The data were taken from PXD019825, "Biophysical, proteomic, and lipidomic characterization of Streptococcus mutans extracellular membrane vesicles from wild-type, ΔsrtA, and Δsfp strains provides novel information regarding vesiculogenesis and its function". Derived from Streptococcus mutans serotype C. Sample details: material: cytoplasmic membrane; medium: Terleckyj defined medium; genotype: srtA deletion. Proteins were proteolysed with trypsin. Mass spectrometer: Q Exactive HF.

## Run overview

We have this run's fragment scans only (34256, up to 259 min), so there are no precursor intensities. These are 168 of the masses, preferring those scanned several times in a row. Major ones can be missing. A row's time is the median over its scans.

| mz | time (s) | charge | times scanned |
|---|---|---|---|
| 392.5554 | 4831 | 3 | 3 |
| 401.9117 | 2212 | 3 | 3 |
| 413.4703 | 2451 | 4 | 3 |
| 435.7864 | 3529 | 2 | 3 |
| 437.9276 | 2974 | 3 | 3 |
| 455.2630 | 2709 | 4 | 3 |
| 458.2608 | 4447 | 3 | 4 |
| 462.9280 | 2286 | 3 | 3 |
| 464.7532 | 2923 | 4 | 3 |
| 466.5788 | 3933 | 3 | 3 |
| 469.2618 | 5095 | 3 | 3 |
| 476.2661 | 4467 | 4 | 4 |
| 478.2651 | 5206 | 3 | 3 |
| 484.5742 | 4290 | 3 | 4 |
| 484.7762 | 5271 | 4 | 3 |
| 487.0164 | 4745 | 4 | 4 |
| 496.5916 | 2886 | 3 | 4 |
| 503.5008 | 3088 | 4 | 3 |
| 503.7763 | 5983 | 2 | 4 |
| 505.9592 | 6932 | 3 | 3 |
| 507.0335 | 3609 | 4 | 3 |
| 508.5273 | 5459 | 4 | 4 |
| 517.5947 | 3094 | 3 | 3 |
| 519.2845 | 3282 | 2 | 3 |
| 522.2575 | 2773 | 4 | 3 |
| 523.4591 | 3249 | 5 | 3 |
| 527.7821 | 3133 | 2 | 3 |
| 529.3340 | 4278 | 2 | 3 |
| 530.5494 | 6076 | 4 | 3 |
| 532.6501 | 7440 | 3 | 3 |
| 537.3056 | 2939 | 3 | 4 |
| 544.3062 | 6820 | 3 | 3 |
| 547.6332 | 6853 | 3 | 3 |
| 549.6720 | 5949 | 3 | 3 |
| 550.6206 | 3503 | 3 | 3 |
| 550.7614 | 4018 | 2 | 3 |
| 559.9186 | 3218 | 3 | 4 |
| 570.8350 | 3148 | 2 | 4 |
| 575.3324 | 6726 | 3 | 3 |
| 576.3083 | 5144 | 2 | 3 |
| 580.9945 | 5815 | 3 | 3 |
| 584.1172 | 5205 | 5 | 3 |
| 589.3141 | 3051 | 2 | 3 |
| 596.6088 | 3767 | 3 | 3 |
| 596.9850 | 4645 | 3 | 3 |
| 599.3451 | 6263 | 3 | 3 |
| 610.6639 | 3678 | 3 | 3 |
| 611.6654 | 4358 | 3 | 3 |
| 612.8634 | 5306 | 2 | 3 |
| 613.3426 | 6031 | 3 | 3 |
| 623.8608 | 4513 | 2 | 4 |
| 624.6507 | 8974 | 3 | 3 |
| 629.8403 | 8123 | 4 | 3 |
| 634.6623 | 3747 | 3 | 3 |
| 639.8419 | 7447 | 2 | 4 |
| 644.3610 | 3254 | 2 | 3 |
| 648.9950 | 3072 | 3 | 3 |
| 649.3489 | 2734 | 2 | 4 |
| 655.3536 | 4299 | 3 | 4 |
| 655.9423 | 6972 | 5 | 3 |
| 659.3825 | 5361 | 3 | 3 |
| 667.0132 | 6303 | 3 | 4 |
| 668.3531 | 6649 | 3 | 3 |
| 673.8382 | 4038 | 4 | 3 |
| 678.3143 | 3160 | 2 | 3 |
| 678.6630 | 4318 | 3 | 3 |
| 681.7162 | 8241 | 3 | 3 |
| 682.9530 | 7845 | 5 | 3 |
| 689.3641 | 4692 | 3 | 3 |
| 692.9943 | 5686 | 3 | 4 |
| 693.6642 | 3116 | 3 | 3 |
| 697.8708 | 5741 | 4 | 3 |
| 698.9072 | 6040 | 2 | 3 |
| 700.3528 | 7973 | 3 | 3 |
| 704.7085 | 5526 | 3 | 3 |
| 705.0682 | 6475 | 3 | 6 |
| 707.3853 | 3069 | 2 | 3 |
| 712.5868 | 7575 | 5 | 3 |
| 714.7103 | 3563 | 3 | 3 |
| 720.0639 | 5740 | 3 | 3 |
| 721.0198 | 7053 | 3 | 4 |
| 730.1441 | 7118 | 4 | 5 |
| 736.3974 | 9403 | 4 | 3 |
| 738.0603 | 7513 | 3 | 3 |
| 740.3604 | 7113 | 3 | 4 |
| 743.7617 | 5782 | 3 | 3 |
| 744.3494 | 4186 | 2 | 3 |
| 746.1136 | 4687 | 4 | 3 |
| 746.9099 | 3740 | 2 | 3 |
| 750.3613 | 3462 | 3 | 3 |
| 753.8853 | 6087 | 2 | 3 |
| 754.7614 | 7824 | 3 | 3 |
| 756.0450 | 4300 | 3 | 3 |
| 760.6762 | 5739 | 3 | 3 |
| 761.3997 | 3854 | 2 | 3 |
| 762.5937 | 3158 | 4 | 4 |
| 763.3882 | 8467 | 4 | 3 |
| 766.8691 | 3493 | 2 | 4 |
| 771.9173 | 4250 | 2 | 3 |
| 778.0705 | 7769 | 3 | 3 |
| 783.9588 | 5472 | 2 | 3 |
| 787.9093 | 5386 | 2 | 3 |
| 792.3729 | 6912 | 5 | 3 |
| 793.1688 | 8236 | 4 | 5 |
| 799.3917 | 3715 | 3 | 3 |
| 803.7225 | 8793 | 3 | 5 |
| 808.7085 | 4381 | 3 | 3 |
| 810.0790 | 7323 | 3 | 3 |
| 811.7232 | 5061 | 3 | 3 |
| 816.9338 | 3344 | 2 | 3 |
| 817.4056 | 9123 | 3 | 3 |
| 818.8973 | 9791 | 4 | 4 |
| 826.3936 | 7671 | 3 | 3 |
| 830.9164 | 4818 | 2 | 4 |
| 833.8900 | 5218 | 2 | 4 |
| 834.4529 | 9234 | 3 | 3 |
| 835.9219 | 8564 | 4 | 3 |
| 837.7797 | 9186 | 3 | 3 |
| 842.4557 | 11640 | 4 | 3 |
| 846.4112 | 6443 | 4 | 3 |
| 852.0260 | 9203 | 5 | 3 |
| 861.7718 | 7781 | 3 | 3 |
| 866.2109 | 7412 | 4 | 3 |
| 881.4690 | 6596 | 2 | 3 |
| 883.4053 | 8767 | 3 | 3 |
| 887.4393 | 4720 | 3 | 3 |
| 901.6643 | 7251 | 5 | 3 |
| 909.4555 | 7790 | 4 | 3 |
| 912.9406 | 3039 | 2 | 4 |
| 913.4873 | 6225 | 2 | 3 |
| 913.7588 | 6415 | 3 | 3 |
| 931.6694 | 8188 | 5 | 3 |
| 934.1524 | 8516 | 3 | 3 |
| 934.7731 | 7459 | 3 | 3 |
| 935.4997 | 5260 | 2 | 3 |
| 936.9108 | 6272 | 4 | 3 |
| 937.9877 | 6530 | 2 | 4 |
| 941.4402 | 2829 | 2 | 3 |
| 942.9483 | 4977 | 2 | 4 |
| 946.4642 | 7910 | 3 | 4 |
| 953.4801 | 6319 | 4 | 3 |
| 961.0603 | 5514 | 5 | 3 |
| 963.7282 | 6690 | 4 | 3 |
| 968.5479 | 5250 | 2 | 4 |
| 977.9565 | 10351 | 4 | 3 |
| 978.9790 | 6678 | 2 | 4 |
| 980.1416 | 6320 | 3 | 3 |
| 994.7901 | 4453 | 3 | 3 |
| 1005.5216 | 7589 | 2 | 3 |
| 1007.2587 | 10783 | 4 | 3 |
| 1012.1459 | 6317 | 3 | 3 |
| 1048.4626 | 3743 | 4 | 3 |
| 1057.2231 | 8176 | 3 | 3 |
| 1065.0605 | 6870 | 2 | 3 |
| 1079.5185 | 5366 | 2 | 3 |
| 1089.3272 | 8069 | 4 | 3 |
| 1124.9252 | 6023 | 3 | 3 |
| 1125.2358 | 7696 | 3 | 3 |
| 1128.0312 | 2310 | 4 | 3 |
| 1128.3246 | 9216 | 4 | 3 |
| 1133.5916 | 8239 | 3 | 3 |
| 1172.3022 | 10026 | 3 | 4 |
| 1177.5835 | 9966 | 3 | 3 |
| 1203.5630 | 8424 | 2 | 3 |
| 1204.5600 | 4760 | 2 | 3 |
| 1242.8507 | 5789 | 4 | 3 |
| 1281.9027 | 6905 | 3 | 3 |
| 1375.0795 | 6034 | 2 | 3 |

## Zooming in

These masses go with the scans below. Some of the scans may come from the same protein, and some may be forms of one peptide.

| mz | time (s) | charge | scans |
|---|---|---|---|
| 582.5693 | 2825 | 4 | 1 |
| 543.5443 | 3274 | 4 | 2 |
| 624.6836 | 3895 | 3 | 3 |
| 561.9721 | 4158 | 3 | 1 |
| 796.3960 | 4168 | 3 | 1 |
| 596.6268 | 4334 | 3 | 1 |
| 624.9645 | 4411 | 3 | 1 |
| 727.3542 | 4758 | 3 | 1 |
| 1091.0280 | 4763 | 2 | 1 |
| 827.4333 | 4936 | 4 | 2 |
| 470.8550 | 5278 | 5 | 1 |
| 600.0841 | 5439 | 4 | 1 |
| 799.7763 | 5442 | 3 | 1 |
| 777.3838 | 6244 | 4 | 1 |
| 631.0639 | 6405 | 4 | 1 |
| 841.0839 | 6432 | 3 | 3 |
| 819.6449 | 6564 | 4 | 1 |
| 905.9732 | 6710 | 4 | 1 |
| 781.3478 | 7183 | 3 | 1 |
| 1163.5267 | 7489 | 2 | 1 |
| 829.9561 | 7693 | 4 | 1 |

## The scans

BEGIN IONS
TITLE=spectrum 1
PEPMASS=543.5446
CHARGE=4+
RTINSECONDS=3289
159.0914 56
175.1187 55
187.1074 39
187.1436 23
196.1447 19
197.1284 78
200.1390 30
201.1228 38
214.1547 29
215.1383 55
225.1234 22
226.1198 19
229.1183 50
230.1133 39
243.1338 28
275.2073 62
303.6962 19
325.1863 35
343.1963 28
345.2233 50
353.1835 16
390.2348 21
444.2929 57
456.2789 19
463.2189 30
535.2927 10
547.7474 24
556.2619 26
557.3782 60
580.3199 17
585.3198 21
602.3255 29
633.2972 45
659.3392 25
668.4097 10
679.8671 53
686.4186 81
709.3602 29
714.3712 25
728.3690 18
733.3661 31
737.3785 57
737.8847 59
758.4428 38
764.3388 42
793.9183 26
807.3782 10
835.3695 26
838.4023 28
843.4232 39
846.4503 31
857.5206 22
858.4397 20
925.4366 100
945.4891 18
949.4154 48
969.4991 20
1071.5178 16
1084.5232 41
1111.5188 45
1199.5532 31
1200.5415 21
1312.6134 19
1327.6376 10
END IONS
Proposed peptide: ITQIEIDGSIRPITEDDKK [near certain]
Source protein: P-type Ca(2+) transporter (SMU_723, Q8DV01)
Annotated peaks: 197.13 is b2-18, 275.21 is y2, 737.88 is y13(2+) M+1, 737.38 is y13(2+), 215.14 is b2, 679.87 is y12(2+), 187.11 is y3-17(2+), 325.19 is b3-18, 343.20 is b3, 556.26 is internal-PITED, 793.92 is y14(2+), 187.14 is a2, 390.23 is y3, 585.32 is b5, 858.44 is y15(2+), 456.28 is b4, 945.49 is y8, 728.37 is y13-18(2+)
Probable second peptide in the scan: YSRPEMANIWSEENKYR, charge 4, m/z 544.01; its peaks: 175.12 is y1, 580.32 is y4, 633.30 is b5, 709.36 is y5, 764.34 is b6, 835.37 is b7, 838.40 is y6, 925.44 is y7, 949.42 is b8, 1111.52 is y8

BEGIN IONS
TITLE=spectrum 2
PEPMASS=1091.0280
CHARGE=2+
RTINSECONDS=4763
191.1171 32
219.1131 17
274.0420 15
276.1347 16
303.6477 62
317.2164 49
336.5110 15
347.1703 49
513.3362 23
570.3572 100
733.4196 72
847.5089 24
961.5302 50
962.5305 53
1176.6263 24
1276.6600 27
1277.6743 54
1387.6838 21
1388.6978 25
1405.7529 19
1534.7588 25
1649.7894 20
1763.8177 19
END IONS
Proposed peptide: AFQANDEQ(deam)TDVDIYGPVGIK [toss-up]; else AFQANDEQTDVDIYGPVGIK with an M+1 precursor [long shot]
The extra dalton could be deamidation or an isotope peak.
Source protein: Ribonuclease Z (rnz, Q8DT90), if the peptide is right
Annotated peaks (best match): 570.36 is y6, 733.42 is y7, 962.53 is y9 M+1, 961.53 is y9, 317.22 is y3, 347.17 is b3, 191.12 is a2, 1276.66 is y12, 1534.76 is y14, 1388.70 is y13-17, 513.34 is y5, 1387.68 is y13-18, 1649.79 is y15, 1763.82 is y16, 219.11 is b2, 276.13 is internal-FQ

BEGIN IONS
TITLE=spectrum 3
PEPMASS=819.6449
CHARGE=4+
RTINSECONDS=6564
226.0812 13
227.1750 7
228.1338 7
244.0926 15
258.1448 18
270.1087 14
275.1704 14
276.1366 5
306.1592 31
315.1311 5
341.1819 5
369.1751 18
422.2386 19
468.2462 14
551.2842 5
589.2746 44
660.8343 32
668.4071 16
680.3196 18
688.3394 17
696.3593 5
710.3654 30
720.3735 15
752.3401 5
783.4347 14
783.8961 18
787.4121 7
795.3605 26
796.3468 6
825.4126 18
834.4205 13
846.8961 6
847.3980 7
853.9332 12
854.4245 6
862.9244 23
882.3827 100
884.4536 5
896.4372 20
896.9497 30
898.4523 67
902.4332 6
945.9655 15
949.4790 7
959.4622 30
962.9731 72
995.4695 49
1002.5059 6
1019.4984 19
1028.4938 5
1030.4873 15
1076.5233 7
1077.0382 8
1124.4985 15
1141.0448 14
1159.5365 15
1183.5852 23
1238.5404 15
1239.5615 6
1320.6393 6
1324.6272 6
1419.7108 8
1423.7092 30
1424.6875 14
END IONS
Proposed peptide: RLGIIDDDGIDHVFTGAELNELSDEEFQK [near certain]
Source protein: P-type Ca(2+) transporter (SMU_723, Q8DV01)
Annotated peaks: 882.38 is y7, 962.97 is b18(2+), 898.45 is b8, 995.47 is y8, 660.83 is b12(2+), 710.37 is b13(2+), 795.36 is y6, 1183.59 is b11, 862.92 is b16(2+), 422.24 is y3, 1019.50 is b19(2+), 258.14 is y2-17, 680.32 is y5, 783.90 is b14(2+), 825.41 is b15-18(2+), 668.41 is b6, 1238.54 is y10, 1124.50 is y9, 244.09 is internal-NE, 275.17 is y2, 1141.04 is b21(2+), 783.43 is b7, 226.08 is internal-NE-18, 834.42 is b15(2+), 853.93 is b16-18(2+), 1419.71 is b13, 847.40 is y15-17(2+) M+1, 227.18 is internal-II, 1076.52 is b20(2+), 228.13 is internal-LN, 796.35 is y14-17(2+), 846.90 is y15-17(2+), 1320.64 is b12, 854.42 is b16-17(2+), 551.28 is y4
Probable second peptide in the scan: DGHVTEIDSKELVPGDVVLLEAGDVVPADMR, charge 4, m/z 819.67; its peaks: 306.16 is y2, 589.27 is y5, 688.34 is y6, 787.41 is y7, 902.43 is y8, 959.46 is y9, 1159.54 is y11, 1324.63 is b12, 1423.71 is b13

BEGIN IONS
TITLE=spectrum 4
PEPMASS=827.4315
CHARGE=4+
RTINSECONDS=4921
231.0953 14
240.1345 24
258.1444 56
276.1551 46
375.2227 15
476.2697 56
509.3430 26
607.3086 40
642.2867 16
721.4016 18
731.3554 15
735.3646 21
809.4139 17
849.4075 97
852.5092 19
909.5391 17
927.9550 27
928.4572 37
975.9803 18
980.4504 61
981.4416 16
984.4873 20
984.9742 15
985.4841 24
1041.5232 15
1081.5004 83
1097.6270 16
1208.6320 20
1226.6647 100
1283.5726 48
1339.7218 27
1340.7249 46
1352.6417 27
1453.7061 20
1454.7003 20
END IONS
Proposed peptide: KLPAVETLGSTEIIASDKTGTLTMNQMTVEK [near certain]
Source protein: P-type Ca(2+) transporter (SMU_723, Q8DV01)
Annotated peaks: 1226.66 is b12, 849.41 is y7, 1081.50 is y9, 980.45 is y8, 476.27 is y4, 258.14 is y2-18, 276.16 is y2, 607.31 is y5, 928.46 is y17(2+) M+1, 1352.64 is y12, 1339.72 is b13, 927.96 is y17(2+), 509.34 is b5, 735.36 is y6, 984.49 is y18(2+), 1454.70 is y13 M+1, 1208.63 is b12-18, 1453.71 is y13, 852.51 is b8, 975.98 is y18-17(2+), 909.54 is b9, 1097.63 is b11, 375.22 is y3, 231.10 is internal-ET

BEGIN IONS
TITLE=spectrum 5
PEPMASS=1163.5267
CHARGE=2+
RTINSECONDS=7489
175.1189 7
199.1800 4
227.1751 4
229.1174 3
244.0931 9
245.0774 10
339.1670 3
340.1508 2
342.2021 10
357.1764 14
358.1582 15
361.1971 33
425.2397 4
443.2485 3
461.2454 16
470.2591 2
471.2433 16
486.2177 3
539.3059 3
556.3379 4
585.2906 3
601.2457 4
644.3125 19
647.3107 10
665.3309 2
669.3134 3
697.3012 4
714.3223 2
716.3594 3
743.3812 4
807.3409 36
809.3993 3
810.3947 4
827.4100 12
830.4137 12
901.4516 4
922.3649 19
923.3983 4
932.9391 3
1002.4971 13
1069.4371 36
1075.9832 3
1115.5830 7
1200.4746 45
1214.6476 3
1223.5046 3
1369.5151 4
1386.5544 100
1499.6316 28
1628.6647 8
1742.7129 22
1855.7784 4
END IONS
Proposed peptide: LLDELNEIWMFDC(cam)GEGTQR [near certain]
Source protein: Ribonuclease Z (rnz, Q8DT90)
Annotated peaks: 1386.55 is y11, 1200.47 is y10, 1069.44 is y9, 807.34 is y7, 1499.63 is y12, 1742.71 is y14, 922.36 is y8, 461.25 is y4, 471.24 is b4, 358.16 is internal-LDE, 357.18 is internal-ELN, 827.41 is b7, 342.20 is b3, 245.08 is internal-DE, 647.31 is y6, 244.09 is internal-NE, 1628.66 is y13, 175.12 is y1, 1369.52 is y11-17, 810.39 is b7-17, 199.18 is a2, 227.18 is b2, 339.17 is internal-ELN-18, 443.25 is a4, 809.40 is b7-18, 486.22 is internal-ELNE, 229.12 is internal-LD, 340.15 is internal-LDE-18, 470.26 is internal-LNEI

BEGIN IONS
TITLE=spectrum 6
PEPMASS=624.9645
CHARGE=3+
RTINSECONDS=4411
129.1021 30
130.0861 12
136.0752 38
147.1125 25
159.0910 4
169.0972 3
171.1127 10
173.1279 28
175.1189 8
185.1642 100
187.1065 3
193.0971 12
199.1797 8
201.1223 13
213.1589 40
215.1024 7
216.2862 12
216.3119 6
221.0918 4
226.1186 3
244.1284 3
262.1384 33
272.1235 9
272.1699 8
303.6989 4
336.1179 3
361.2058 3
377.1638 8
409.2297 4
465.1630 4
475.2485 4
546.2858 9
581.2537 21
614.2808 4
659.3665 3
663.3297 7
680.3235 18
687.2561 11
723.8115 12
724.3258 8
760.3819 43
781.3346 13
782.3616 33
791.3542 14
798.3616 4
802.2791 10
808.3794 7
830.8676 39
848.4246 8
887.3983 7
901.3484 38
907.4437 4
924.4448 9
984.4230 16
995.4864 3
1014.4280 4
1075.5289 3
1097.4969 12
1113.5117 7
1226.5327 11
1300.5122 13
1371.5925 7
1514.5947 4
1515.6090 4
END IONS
Proposed peptide: no peptide assigned

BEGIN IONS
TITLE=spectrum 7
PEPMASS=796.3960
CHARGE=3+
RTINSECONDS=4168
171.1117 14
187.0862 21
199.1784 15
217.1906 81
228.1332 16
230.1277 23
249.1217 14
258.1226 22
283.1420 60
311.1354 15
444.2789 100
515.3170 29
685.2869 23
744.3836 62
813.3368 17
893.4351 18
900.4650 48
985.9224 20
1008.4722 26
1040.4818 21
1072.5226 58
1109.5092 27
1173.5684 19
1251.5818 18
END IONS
Proposed peptide: AWQNDGKIVAMTGDGVNDAPSLK [very likely]
Source protein: P-type Ca(2+) transporter (SMU_723, Q8DV01)
Annotated peaks: 444.28 is y4, 744.38 is y7, 1072.52 is y11, 515.32 is y5, 230.13 is a2, 258.12 is b2, 1173.57 is y12, 171.11 is internal-VA

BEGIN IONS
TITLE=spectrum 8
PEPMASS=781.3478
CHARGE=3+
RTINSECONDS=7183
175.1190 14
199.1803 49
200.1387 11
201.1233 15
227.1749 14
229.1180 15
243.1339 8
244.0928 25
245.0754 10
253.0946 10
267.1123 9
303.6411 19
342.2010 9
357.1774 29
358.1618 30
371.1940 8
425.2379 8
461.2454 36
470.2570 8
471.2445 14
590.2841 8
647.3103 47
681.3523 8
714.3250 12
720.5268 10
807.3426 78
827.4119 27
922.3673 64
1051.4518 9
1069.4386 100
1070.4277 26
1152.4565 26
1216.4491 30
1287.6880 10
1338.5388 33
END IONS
Compared with scan 5, this peptide measures about 15.98 Da heavier. The peaks in common include scan 5's b4, b7, y1, y4, y6, y7, y8 and y9.
Proposed peptide: LLDELNEIWM(ox)FDC(cam)GEGTQR [very likely]
Source protein: Ribonuclease Z (rnz, Q8DT90)
Annotated peaks: 1069.44 is y9, 807.34 is y7, 922.37 is y8, 199.18 is a2, 647.31 is y6, 461.25 is y4, 358.16 is internal-LDE, 357.18 is internal-ELN, 827.41 is b7, 244.09 is internal-NE, 201.12 is internal-LD-28, 229.12 is internal-LD, 227.17 is b2, 471.24 is b4, 175.12 is y1, 245.08 is internal-DE, 342.20 is b3, 590.28 is y5, 681.35 is b6-17, 243.13 is internal-EL, 470.26 is internal-LNEI

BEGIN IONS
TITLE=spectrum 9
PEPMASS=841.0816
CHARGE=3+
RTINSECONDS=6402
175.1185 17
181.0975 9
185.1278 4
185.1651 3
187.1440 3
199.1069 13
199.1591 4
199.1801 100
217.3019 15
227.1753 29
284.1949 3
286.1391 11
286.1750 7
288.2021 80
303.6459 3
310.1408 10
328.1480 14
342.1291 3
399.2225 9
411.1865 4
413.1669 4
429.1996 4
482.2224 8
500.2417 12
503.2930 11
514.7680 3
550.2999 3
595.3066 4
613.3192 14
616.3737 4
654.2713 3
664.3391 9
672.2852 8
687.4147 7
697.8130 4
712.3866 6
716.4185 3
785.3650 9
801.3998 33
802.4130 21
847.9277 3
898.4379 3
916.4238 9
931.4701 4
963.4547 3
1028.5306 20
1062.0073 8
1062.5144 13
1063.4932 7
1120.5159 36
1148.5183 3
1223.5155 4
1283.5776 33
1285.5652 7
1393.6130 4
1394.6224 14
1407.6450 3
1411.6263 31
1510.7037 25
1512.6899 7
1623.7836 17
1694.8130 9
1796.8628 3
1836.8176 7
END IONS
Proposed peptide: LIGDPTETALVQYGFDHNFDIR [near certain]
Source protein: P-type Ca(2+) transporter (SMU_723, Q8DV01)
Annotated peaks: 199.18 is a2, 288.20 is y2, 1120.52 is y9, 801.40 is y6, 1283.58 is y10, 1411.63 is y11, 227.18 is b2, 1510.70 is y12, 175.12 is y1, 1623.78 is y13, 1394.62 is y11-17, 613.32 is internal-PTETAL, 328.15 is internal-PTE, 199.11 is internal-PT, 1062.51 is y18(2+) M+1, 286.14 is internal-IGD, 310.14 is internal-PTE-18, 399.22 is b4, 664.34 is y5, 1694.81 is y14, 181.10 is internal-PT-18, 916.42 is y7, 1062.01 is y18(2+), 1063.49 is y8, 286.18 is internal-TAL, 185.13 is internal-AL, 429.20 is internal-PTET, 697.81 is y11-17(2+), 1393.61 is y11-18, 898.44 is b9, 550.30 is y4, 284.19 is b3

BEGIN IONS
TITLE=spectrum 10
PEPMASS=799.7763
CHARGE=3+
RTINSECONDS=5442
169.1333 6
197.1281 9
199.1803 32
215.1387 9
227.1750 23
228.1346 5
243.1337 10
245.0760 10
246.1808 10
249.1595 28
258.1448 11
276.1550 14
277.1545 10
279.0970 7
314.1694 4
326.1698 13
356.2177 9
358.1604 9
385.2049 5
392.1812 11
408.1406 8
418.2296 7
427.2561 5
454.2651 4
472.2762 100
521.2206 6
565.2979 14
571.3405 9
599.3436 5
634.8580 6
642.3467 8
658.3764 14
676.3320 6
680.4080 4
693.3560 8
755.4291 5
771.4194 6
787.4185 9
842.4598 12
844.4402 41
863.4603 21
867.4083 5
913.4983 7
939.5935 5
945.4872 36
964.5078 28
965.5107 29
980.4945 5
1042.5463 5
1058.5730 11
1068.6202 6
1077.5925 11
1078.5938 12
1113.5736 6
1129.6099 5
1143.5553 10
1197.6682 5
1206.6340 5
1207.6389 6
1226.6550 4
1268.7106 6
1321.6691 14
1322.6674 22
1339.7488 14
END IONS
Proposed peptide: LLEAASLKIEEAALTGESVPVEK [near certain]
Source protein: P-type Ca(2+) transporter (SMU_723, Q8DV01)
Annotated peaks: 472.28 is y4, 844.44 is y8, 945.49 is y9, 199.18 is a2, 227.18 is b2, 658.38 is y6, 276.16 is y2, 1339.75 is b13, 326.17 is internal-PVE, 258.14 is y2-18, 1058.57 is y10, 243.13 is internal-LE, 356.22 is b3, 787.42 is y7, 571.34 is y5, 197.13 is internal-VP, 215.14 is internal-LT, 1068.62 is b10, 169.13 is internal-VP-28, 1268.71 is b12, 634.86 is b12(2+), 599.34 is b11(2+), 1197.67 is b11, 1129.61 is y11, 427.26 is b4, 939.59 is b9, 385.20 is y7-18(2+), 314.17 is internal-LEA, 454.27 is y4-18

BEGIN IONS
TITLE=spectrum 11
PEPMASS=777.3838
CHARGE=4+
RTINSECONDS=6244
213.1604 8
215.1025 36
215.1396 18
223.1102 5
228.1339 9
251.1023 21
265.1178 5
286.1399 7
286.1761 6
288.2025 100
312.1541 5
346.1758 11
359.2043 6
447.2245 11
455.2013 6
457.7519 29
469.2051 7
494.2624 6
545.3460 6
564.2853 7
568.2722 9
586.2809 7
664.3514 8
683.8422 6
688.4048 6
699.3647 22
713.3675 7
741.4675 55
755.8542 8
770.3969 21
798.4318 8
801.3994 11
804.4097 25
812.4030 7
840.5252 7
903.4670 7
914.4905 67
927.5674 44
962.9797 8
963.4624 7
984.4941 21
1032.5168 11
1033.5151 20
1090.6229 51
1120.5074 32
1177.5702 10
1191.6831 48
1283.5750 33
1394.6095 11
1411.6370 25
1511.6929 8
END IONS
Compared with scan 9, this peptide measures about 585.28 Da heavier. Shared peaks include that scan's y2, y5, y6, y9, y10 and y11. Moved by the same mass: that scan's b4 to 984.49 (b10 here).
Proposed peptide: VDAN(deam)GKLIGDPTETALVQYGFDHNFDIR [very likely]
Source protein: P-type Ca(2+) transporter (SMU_723, Q8DV01)
Annotated peaks: 288.20 is y2, 215.10 is b2, 1283.58 is y10, 1120.51 is y9, 1411.64 is y11, 699.36 is b7, 984.49 is b10, 1394.61 is y11-17, 801.40 is y6, 568.27 is b6-18, 755.85 is y12(2+), 664.35 is y5, 812.40 is y13(2+), 903.47 is b18-18(2+), 586.28 is b6, 286.14 is b3, 286.18 is internal-TAL

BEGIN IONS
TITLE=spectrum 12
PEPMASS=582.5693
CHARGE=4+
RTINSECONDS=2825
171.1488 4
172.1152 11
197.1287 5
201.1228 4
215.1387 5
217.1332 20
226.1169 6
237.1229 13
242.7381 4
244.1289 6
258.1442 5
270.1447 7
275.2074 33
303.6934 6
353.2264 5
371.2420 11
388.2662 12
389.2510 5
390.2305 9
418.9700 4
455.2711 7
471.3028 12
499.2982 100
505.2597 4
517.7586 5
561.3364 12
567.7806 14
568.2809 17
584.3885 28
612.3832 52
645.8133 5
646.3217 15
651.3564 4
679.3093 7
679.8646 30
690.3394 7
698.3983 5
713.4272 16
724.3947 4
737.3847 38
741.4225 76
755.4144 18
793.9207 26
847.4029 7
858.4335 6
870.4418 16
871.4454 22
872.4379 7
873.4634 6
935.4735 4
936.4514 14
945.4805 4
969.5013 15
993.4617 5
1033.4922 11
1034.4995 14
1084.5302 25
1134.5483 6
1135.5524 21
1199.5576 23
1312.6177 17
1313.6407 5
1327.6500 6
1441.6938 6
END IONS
Compared with scan 1, the neutral mass is about 156.10 Da heavier. Shared peaks include that scan's y2, y3, y8, y12(2+), y13(2+), y14(2+) and y15(2+). Shifted by that mass: that scan's b2 to 371.24 (b3 here), b3 to 499.30 (b4 here), b4 to 612.38 (b5 here), b5 to 741.42 (b6 here).
Proposed peptide: RITQIEIDGSIRPITEDDKK [near certain]
Source protein: P-type Ca(2+) transporter (SMU_723, Q8DV01)
Annotated peaks: 499.30 is b4, 741.42 is b6, 612.38 is b5, 737.38 is y13(2+), 275.21 is y2, 679.86 is y12(2+), 584.39 is a5, 793.92 is y14(2+), 713.43 is a6, 969.50 is b17(2+), 471.30 is a4, 371.24 is b3, 390.23 is y3, 244.13 is y4-18(2+), 858.43 is y15(2+), 215.14 is internal-IT, 197.13 is internal-IT-18, 353.23 is b3-18, 258.14 is internal-GSI, 201.12 is internal-SI, 945.48 is y8, 724.39 is y19(3+), 651.36 is y11(2+), 505.26 is y4

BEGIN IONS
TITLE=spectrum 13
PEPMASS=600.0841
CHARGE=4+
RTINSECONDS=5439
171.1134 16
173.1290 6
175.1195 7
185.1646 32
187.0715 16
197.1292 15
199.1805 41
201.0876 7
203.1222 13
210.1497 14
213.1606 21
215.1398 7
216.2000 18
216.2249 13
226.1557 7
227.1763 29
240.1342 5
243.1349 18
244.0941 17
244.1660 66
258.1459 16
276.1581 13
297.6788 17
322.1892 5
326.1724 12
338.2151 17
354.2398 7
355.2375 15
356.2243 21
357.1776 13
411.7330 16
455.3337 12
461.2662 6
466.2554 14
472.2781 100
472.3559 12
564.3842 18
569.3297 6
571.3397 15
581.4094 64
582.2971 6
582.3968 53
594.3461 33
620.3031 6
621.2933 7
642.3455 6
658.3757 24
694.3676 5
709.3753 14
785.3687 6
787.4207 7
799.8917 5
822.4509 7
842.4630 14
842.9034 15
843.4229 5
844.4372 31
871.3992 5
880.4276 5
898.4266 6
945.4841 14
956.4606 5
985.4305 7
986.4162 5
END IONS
The same neutral mass as scan 10, in a different charge state and at about the same time. Recurring here: scan 10's b3, y2, y4, y5, y6, y7, y8 and y9.
Proposed peptide: LLEAASLKIEEAALTGESVPVEK [very likely]
Source protein: P-type Ca(2+) transporter (SMU_723, Q8DV01)
Annotated peaks: 472.28 is y4, 199.18 is a2, 844.44 is y8, 227.18 is b2, 658.38 is y6, 356.22 is b3, 258.15 is y2-18, 571.34 is y5, 945.48 is y9, 276.16 is y2, 326.17 is internal-PVE, 787.42 is y7

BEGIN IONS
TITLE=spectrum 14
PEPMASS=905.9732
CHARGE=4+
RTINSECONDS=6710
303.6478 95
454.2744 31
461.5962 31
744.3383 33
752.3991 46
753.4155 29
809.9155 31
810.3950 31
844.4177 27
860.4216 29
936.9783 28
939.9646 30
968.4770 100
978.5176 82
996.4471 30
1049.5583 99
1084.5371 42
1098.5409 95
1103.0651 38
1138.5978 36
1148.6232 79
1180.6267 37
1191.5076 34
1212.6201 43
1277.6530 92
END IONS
Proposed peptide: LETAVVENDLIFAGLVGM(ox)IDPERPEAAEAVHVAK with an M+1 precursor [very likely]
Source protein: P-type Ca(2+) transporter (SMU_723, Q8DV01)
Annotated peaks: 968.48 is y18(2+), 752.40 is y14(2+), 1084.54 is b10, 1103.07 is y21(2+), 1180.63 is b11-17, 1138.60 is y22(2+), 809.92 is y15(2+), 454.27 is y4, 939.96 is y17(2+), 753.42 is y7

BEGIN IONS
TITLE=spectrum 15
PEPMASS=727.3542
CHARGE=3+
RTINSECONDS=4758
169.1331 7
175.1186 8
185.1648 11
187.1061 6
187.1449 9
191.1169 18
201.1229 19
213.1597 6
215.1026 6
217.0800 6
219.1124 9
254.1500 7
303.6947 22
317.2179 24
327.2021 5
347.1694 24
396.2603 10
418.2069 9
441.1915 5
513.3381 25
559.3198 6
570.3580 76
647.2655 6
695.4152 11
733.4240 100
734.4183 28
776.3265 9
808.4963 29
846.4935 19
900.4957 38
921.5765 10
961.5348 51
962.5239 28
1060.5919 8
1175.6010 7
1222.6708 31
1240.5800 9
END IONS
Proposed peptide: AFQANDEQTDVDIYGPVGIK [near certain]
Source protein: Ribonuclease Z (rnz, Q8DT90)
Annotated peaks: 733.42 is y7, 570.36 is y6, 961.53 is y9, 513.34 is y5, 317.22 is y3, 347.17 is b3, 846.49 is y8, 191.12 is a2, 219.11 is b2, 418.21 is b4, 776.33 is b7, 1060.59 is y10, 254.15 is internal-GPV, 215.10 is internal-DV, 217.08 is internal-TD, 647.27 is b6, 187.11 is internal-DV-28

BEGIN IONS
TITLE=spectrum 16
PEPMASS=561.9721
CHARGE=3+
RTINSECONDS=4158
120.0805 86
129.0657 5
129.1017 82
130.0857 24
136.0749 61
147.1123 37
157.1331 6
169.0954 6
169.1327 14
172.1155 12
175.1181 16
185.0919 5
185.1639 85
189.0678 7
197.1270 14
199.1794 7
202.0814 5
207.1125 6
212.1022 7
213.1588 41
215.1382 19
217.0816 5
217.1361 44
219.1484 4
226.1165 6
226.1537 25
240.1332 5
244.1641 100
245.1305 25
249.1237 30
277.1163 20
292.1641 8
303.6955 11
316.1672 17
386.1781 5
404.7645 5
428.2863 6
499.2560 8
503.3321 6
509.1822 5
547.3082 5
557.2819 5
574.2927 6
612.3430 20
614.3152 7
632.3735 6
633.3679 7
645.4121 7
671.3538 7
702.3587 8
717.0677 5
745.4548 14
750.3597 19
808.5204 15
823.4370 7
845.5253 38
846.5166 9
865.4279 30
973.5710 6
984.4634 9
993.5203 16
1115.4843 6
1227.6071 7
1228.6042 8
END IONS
Proposed peptide: VLMIAYKYESEIPK [near certain]
Source protein: P-type Ca(2+) transporter (SMU_723, Q8DV01)
Annotated peaks: 244.16 is y2, 185.16 is a2, 129.10 is y1-18, 136.07 is Imm-Y, 213.16 is b2, 147.11 is y1, 865.43 is y7, 226.15 is y2-18, 130.09 is y1-17, 316.17 is internal-MIA, 993.52 is y8, 1228.60 is y10 M+1, 702.36 is y6, 1227.61 is y10, 614.32 is y10(2+), 509.18 is internal-YESE

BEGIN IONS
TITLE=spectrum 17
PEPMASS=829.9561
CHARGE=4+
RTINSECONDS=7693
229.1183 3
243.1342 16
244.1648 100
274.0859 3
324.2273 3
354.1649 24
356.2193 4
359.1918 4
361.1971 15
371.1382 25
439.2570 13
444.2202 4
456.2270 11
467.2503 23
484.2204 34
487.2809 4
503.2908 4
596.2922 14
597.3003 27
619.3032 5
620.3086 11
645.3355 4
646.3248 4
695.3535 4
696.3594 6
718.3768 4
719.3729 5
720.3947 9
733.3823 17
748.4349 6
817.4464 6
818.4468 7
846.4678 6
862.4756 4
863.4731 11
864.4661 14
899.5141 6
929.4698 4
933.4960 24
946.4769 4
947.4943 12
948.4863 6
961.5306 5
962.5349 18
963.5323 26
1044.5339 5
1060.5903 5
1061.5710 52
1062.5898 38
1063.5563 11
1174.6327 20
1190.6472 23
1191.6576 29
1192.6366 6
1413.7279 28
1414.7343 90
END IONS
Proposed peptide: LFVVFGLPFFLLLLHWFC(cam)LFMTSKDPK with an M+1 precursor [long shot]
Source protein: SdpI family protein (IGS65_000535, A0AAX1K505), if the peptide is right
Annotated peaks: 244.16 is y2, 359.19 is y3, 487.28 is y4

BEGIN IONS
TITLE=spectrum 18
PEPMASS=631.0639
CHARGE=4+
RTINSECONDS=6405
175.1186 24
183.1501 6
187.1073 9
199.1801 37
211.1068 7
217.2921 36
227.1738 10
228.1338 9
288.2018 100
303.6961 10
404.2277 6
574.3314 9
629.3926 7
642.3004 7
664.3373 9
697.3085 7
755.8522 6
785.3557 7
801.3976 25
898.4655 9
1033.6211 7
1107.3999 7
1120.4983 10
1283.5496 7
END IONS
The same neutral mass as scan 9, in a different charge state and at about the same time. Recurring here: scan 9's b2, y1, y2, y5, y6 and y9.
Proposed peptide: LIGDPTETALVQYGFDHNFDIR [very likely]
Source protein: P-type Ca(2+) transporter (SMU_723, Q8DV01)
Annotated peaks: 288.20 is y2, 199.18 is a2, 801.40 is y6, 175.12 is y1, 227.17 is b2, 1120.50 is y9, 664.34 is y5, 228.13 is internal-VQ, 697.31 is y11-18(2+), 642.30 is y10(2+), 755.85 is y12(2+)

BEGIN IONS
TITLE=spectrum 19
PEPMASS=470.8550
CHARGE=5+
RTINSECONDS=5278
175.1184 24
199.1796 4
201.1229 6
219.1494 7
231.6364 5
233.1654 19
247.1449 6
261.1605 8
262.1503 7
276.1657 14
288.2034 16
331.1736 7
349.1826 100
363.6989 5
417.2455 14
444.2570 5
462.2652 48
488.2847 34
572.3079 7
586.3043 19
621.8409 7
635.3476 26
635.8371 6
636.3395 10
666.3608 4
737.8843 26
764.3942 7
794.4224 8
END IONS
Proposed peptide: IFITHLHGDHVFGLPGFLSSR [near certain]
Source protein: Ribonuclease Z (rnz, Q8DT90)
Annotated peaks: 349.18 is y3, 462.27 is y4, 737.88 is b13(2+), 175.12 is y1, 233.17 is a2, 586.30 is b10(2+), 417.25 is internal-VFGL, 261.16 is b2, 794.42 is b14(2+), 331.17 is y3-18, 219.15 is internal-VF-28, 262.15 is y2, 247.14 is internal-VF, 201.12 is internal-LS, 635.84 is b11(2+), 231.64 is y4(2+), 444.26 is y4-18, 666.36 is y6

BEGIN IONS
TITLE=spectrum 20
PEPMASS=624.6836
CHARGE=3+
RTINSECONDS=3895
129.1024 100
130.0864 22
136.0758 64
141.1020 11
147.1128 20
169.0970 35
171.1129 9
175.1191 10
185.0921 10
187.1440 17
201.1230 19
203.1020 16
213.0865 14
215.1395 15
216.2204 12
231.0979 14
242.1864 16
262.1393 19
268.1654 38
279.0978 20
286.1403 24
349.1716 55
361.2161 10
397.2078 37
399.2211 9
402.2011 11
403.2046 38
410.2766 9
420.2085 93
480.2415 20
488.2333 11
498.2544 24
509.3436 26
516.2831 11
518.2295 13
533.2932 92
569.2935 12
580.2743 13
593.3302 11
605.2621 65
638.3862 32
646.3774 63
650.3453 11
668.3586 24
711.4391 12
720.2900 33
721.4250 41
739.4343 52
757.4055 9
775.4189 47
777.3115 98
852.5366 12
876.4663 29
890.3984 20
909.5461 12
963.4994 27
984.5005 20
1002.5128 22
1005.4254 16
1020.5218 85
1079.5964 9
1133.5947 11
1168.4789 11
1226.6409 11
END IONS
Proposed peptide: KLPAVETLGSTEIIASDK [near certain]
Source protein: P-type Ca(2+) transporter (SMU_723, Q8DV01)
Annotated peaks: 129.10 is y1-18, 420.21 is y4, 533.29 is y5, 1020.52 is y10, 646.38 is y6, 349.17 is y3, 739.43 is b7, 775.42 is y7, 721.43 is b7-18, 268.17 is internal-PAV, 397.21 is internal-PAVE, 169.10 is internal-PA, 638.39 is b6, 876.47 is y8, 963.50 is y9, 509.34 is b5, 498.25 is internal-PAVET, 130.09 is y1-17, 1002.51 is y10-18, 147.11 is y1, 262.14 is y2, 187.14 is internal-TL-28, 203.10 is internal-ET-28, 242.19 is b2, 215.14 is internal-TL, 231.10 is internal-ET, 213.09 is internal-ET-18, 909.55 is b9, 711.44 is a7, 402.20 is y4-18, 141.10 is internal-PA-28, 1133.59 is y11, 361.22 is b7-18(2+), 757.41 is y7-18, 171.11 is internal-AV, 410.28 is b4

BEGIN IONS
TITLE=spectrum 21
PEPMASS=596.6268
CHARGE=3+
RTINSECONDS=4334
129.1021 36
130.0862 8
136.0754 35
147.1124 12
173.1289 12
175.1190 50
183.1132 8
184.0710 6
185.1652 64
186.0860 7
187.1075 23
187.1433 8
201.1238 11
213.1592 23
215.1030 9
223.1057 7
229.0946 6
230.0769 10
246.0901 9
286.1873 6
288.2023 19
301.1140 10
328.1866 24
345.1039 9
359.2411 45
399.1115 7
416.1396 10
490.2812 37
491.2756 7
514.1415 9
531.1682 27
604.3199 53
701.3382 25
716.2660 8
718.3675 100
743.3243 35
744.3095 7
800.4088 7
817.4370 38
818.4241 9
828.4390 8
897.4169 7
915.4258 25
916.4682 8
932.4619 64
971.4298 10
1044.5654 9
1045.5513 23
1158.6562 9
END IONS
Proposed peptide: LVDANDDIDVNNMALR [near certain]
Source protein: P-type Ca(2+) transporter (SMU_723, Q8DV01)
Annotated peaks: 718.37 is y6, 932.46 is y8, 185.17 is a2, 604.32 is y5, 175.12 is y1, 359.24 is y3, 817.44 is y7, 490.28 is y4, 743.32 is b7, 915.43 is y8-17, 701.34 is y6-17, 328.19 is b3, 187.11 is internal-VD-28, 1045.55 is y9, 213.16 is b2, 288.20 is y2, 230.08 is internal-ND, 971.43 is b9, 301.11 is internal-DAN, 416.14 is internal-DAND, 246.09 is internal-NM, 215.10 is internal-VD, 345.10 is internal-NDD, 800.41 is y7-17, 186.09 is internal-AN, 229.09 is internal-NN

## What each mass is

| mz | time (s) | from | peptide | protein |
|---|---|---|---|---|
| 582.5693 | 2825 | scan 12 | RITQIEIDGSIRPITEDDKK | P-type Ca(2+) transporter (Q8DV01) |
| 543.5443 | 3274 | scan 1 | ITQIEIDGSIRPITEDDKK | P-type Ca(2+) transporter (Q8DV01) |
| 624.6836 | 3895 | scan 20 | KLPAVETLGSTEIIASDK | P-type Ca(2+) transporter (Q8DV01) |
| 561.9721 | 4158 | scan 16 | VLMIAYKYESEIPK | P-type Ca(2+) transporter (Q8DV01) |
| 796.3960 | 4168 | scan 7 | AWQNDGKIVAMTGDGVNDAPSLK | P-type Ca(2+) transporter (Q8DV01) |
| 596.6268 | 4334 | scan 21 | LVDANDDIDVNNMALR | P-type Ca(2+) transporter (Q8DV01) |
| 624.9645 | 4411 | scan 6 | unknown | - |
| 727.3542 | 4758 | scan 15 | AFQANDEQTDVDIYGPVGIK | rnz |
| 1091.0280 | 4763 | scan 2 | AFQANDEQ(deam)TDVDIYGPVGIK (uncertain) | rnz, if the peptide is right |
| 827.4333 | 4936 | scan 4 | KLPAVETLGSTEIIASDKTGTLTMNQMTVEK | P-type Ca(2+) transporter (Q8DV01) |
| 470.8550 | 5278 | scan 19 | IFITHLHGDHVFGLPGFLSSR | rnz |
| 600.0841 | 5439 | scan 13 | LLEAASLKIEEAALTGESVPVEK | P-type Ca(2+) transporter (Q8DV01) |
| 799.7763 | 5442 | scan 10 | LLEAASLKIEEAALTGESVPVEK | P-type Ca(2+) transporter (Q8DV01) |
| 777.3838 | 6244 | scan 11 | VDAN(deam)GKLIGDPTETALVQYGFDHNFDIR | P-type Ca(2+) transporter (Q8DV01) |
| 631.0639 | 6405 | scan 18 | LIGDPTETALVQYGFDHNFDIR | P-type Ca(2+) transporter (Q8DV01) |
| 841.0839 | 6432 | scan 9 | LIGDPTETALVQYGFDHNFDIR | P-type Ca(2+) transporter (Q8DV01) |
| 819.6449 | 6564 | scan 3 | RLGIIDDDGIDHVFTGAELNELSDEEFQK | P-type Ca(2+) transporter (Q8DV01) |
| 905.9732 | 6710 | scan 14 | LETAVVENDLIFAGLVGM(ox)IDPERPEAAEAVHVAK with an M+1 precursor | P-type Ca(2+) transporter (Q8DV01) |
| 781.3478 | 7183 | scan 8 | LLDELNEIWM(ox)FDC(cam)GEGTQR | rnz |
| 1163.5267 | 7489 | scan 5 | LLDELNEIWMFDC(cam)GEGTQR | rnz |
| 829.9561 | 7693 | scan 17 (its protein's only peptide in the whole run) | LFVVFGLPFFLLLLHWFC(cam)LFMTSKDPK with an M+1 precursor (only a guess) | SdpI family protein (A0AAX1K505), if the peptide is right (rests on one peptide) |

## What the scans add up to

- Scans 1, 3, 4, 7, 9, 10, 11, 12, 13, 14, 16, 18, 20 and 21: 12 peptides of P-type Ca(2+) transporter (SMU_723, Q8DV01). These scans cover residues 161-183, 320-350, 357-372, 382-409, 455-474, 490-537, 560-588 and 610-632 of its 893 residues.
- Scans 5, 8, 15 and 19: 3 peptides of Ribonuclease Z (rnz, Q8DT90). These scans cover residues 26-44 and 59-99 of its 309 residues. Scan 2 may belong here too.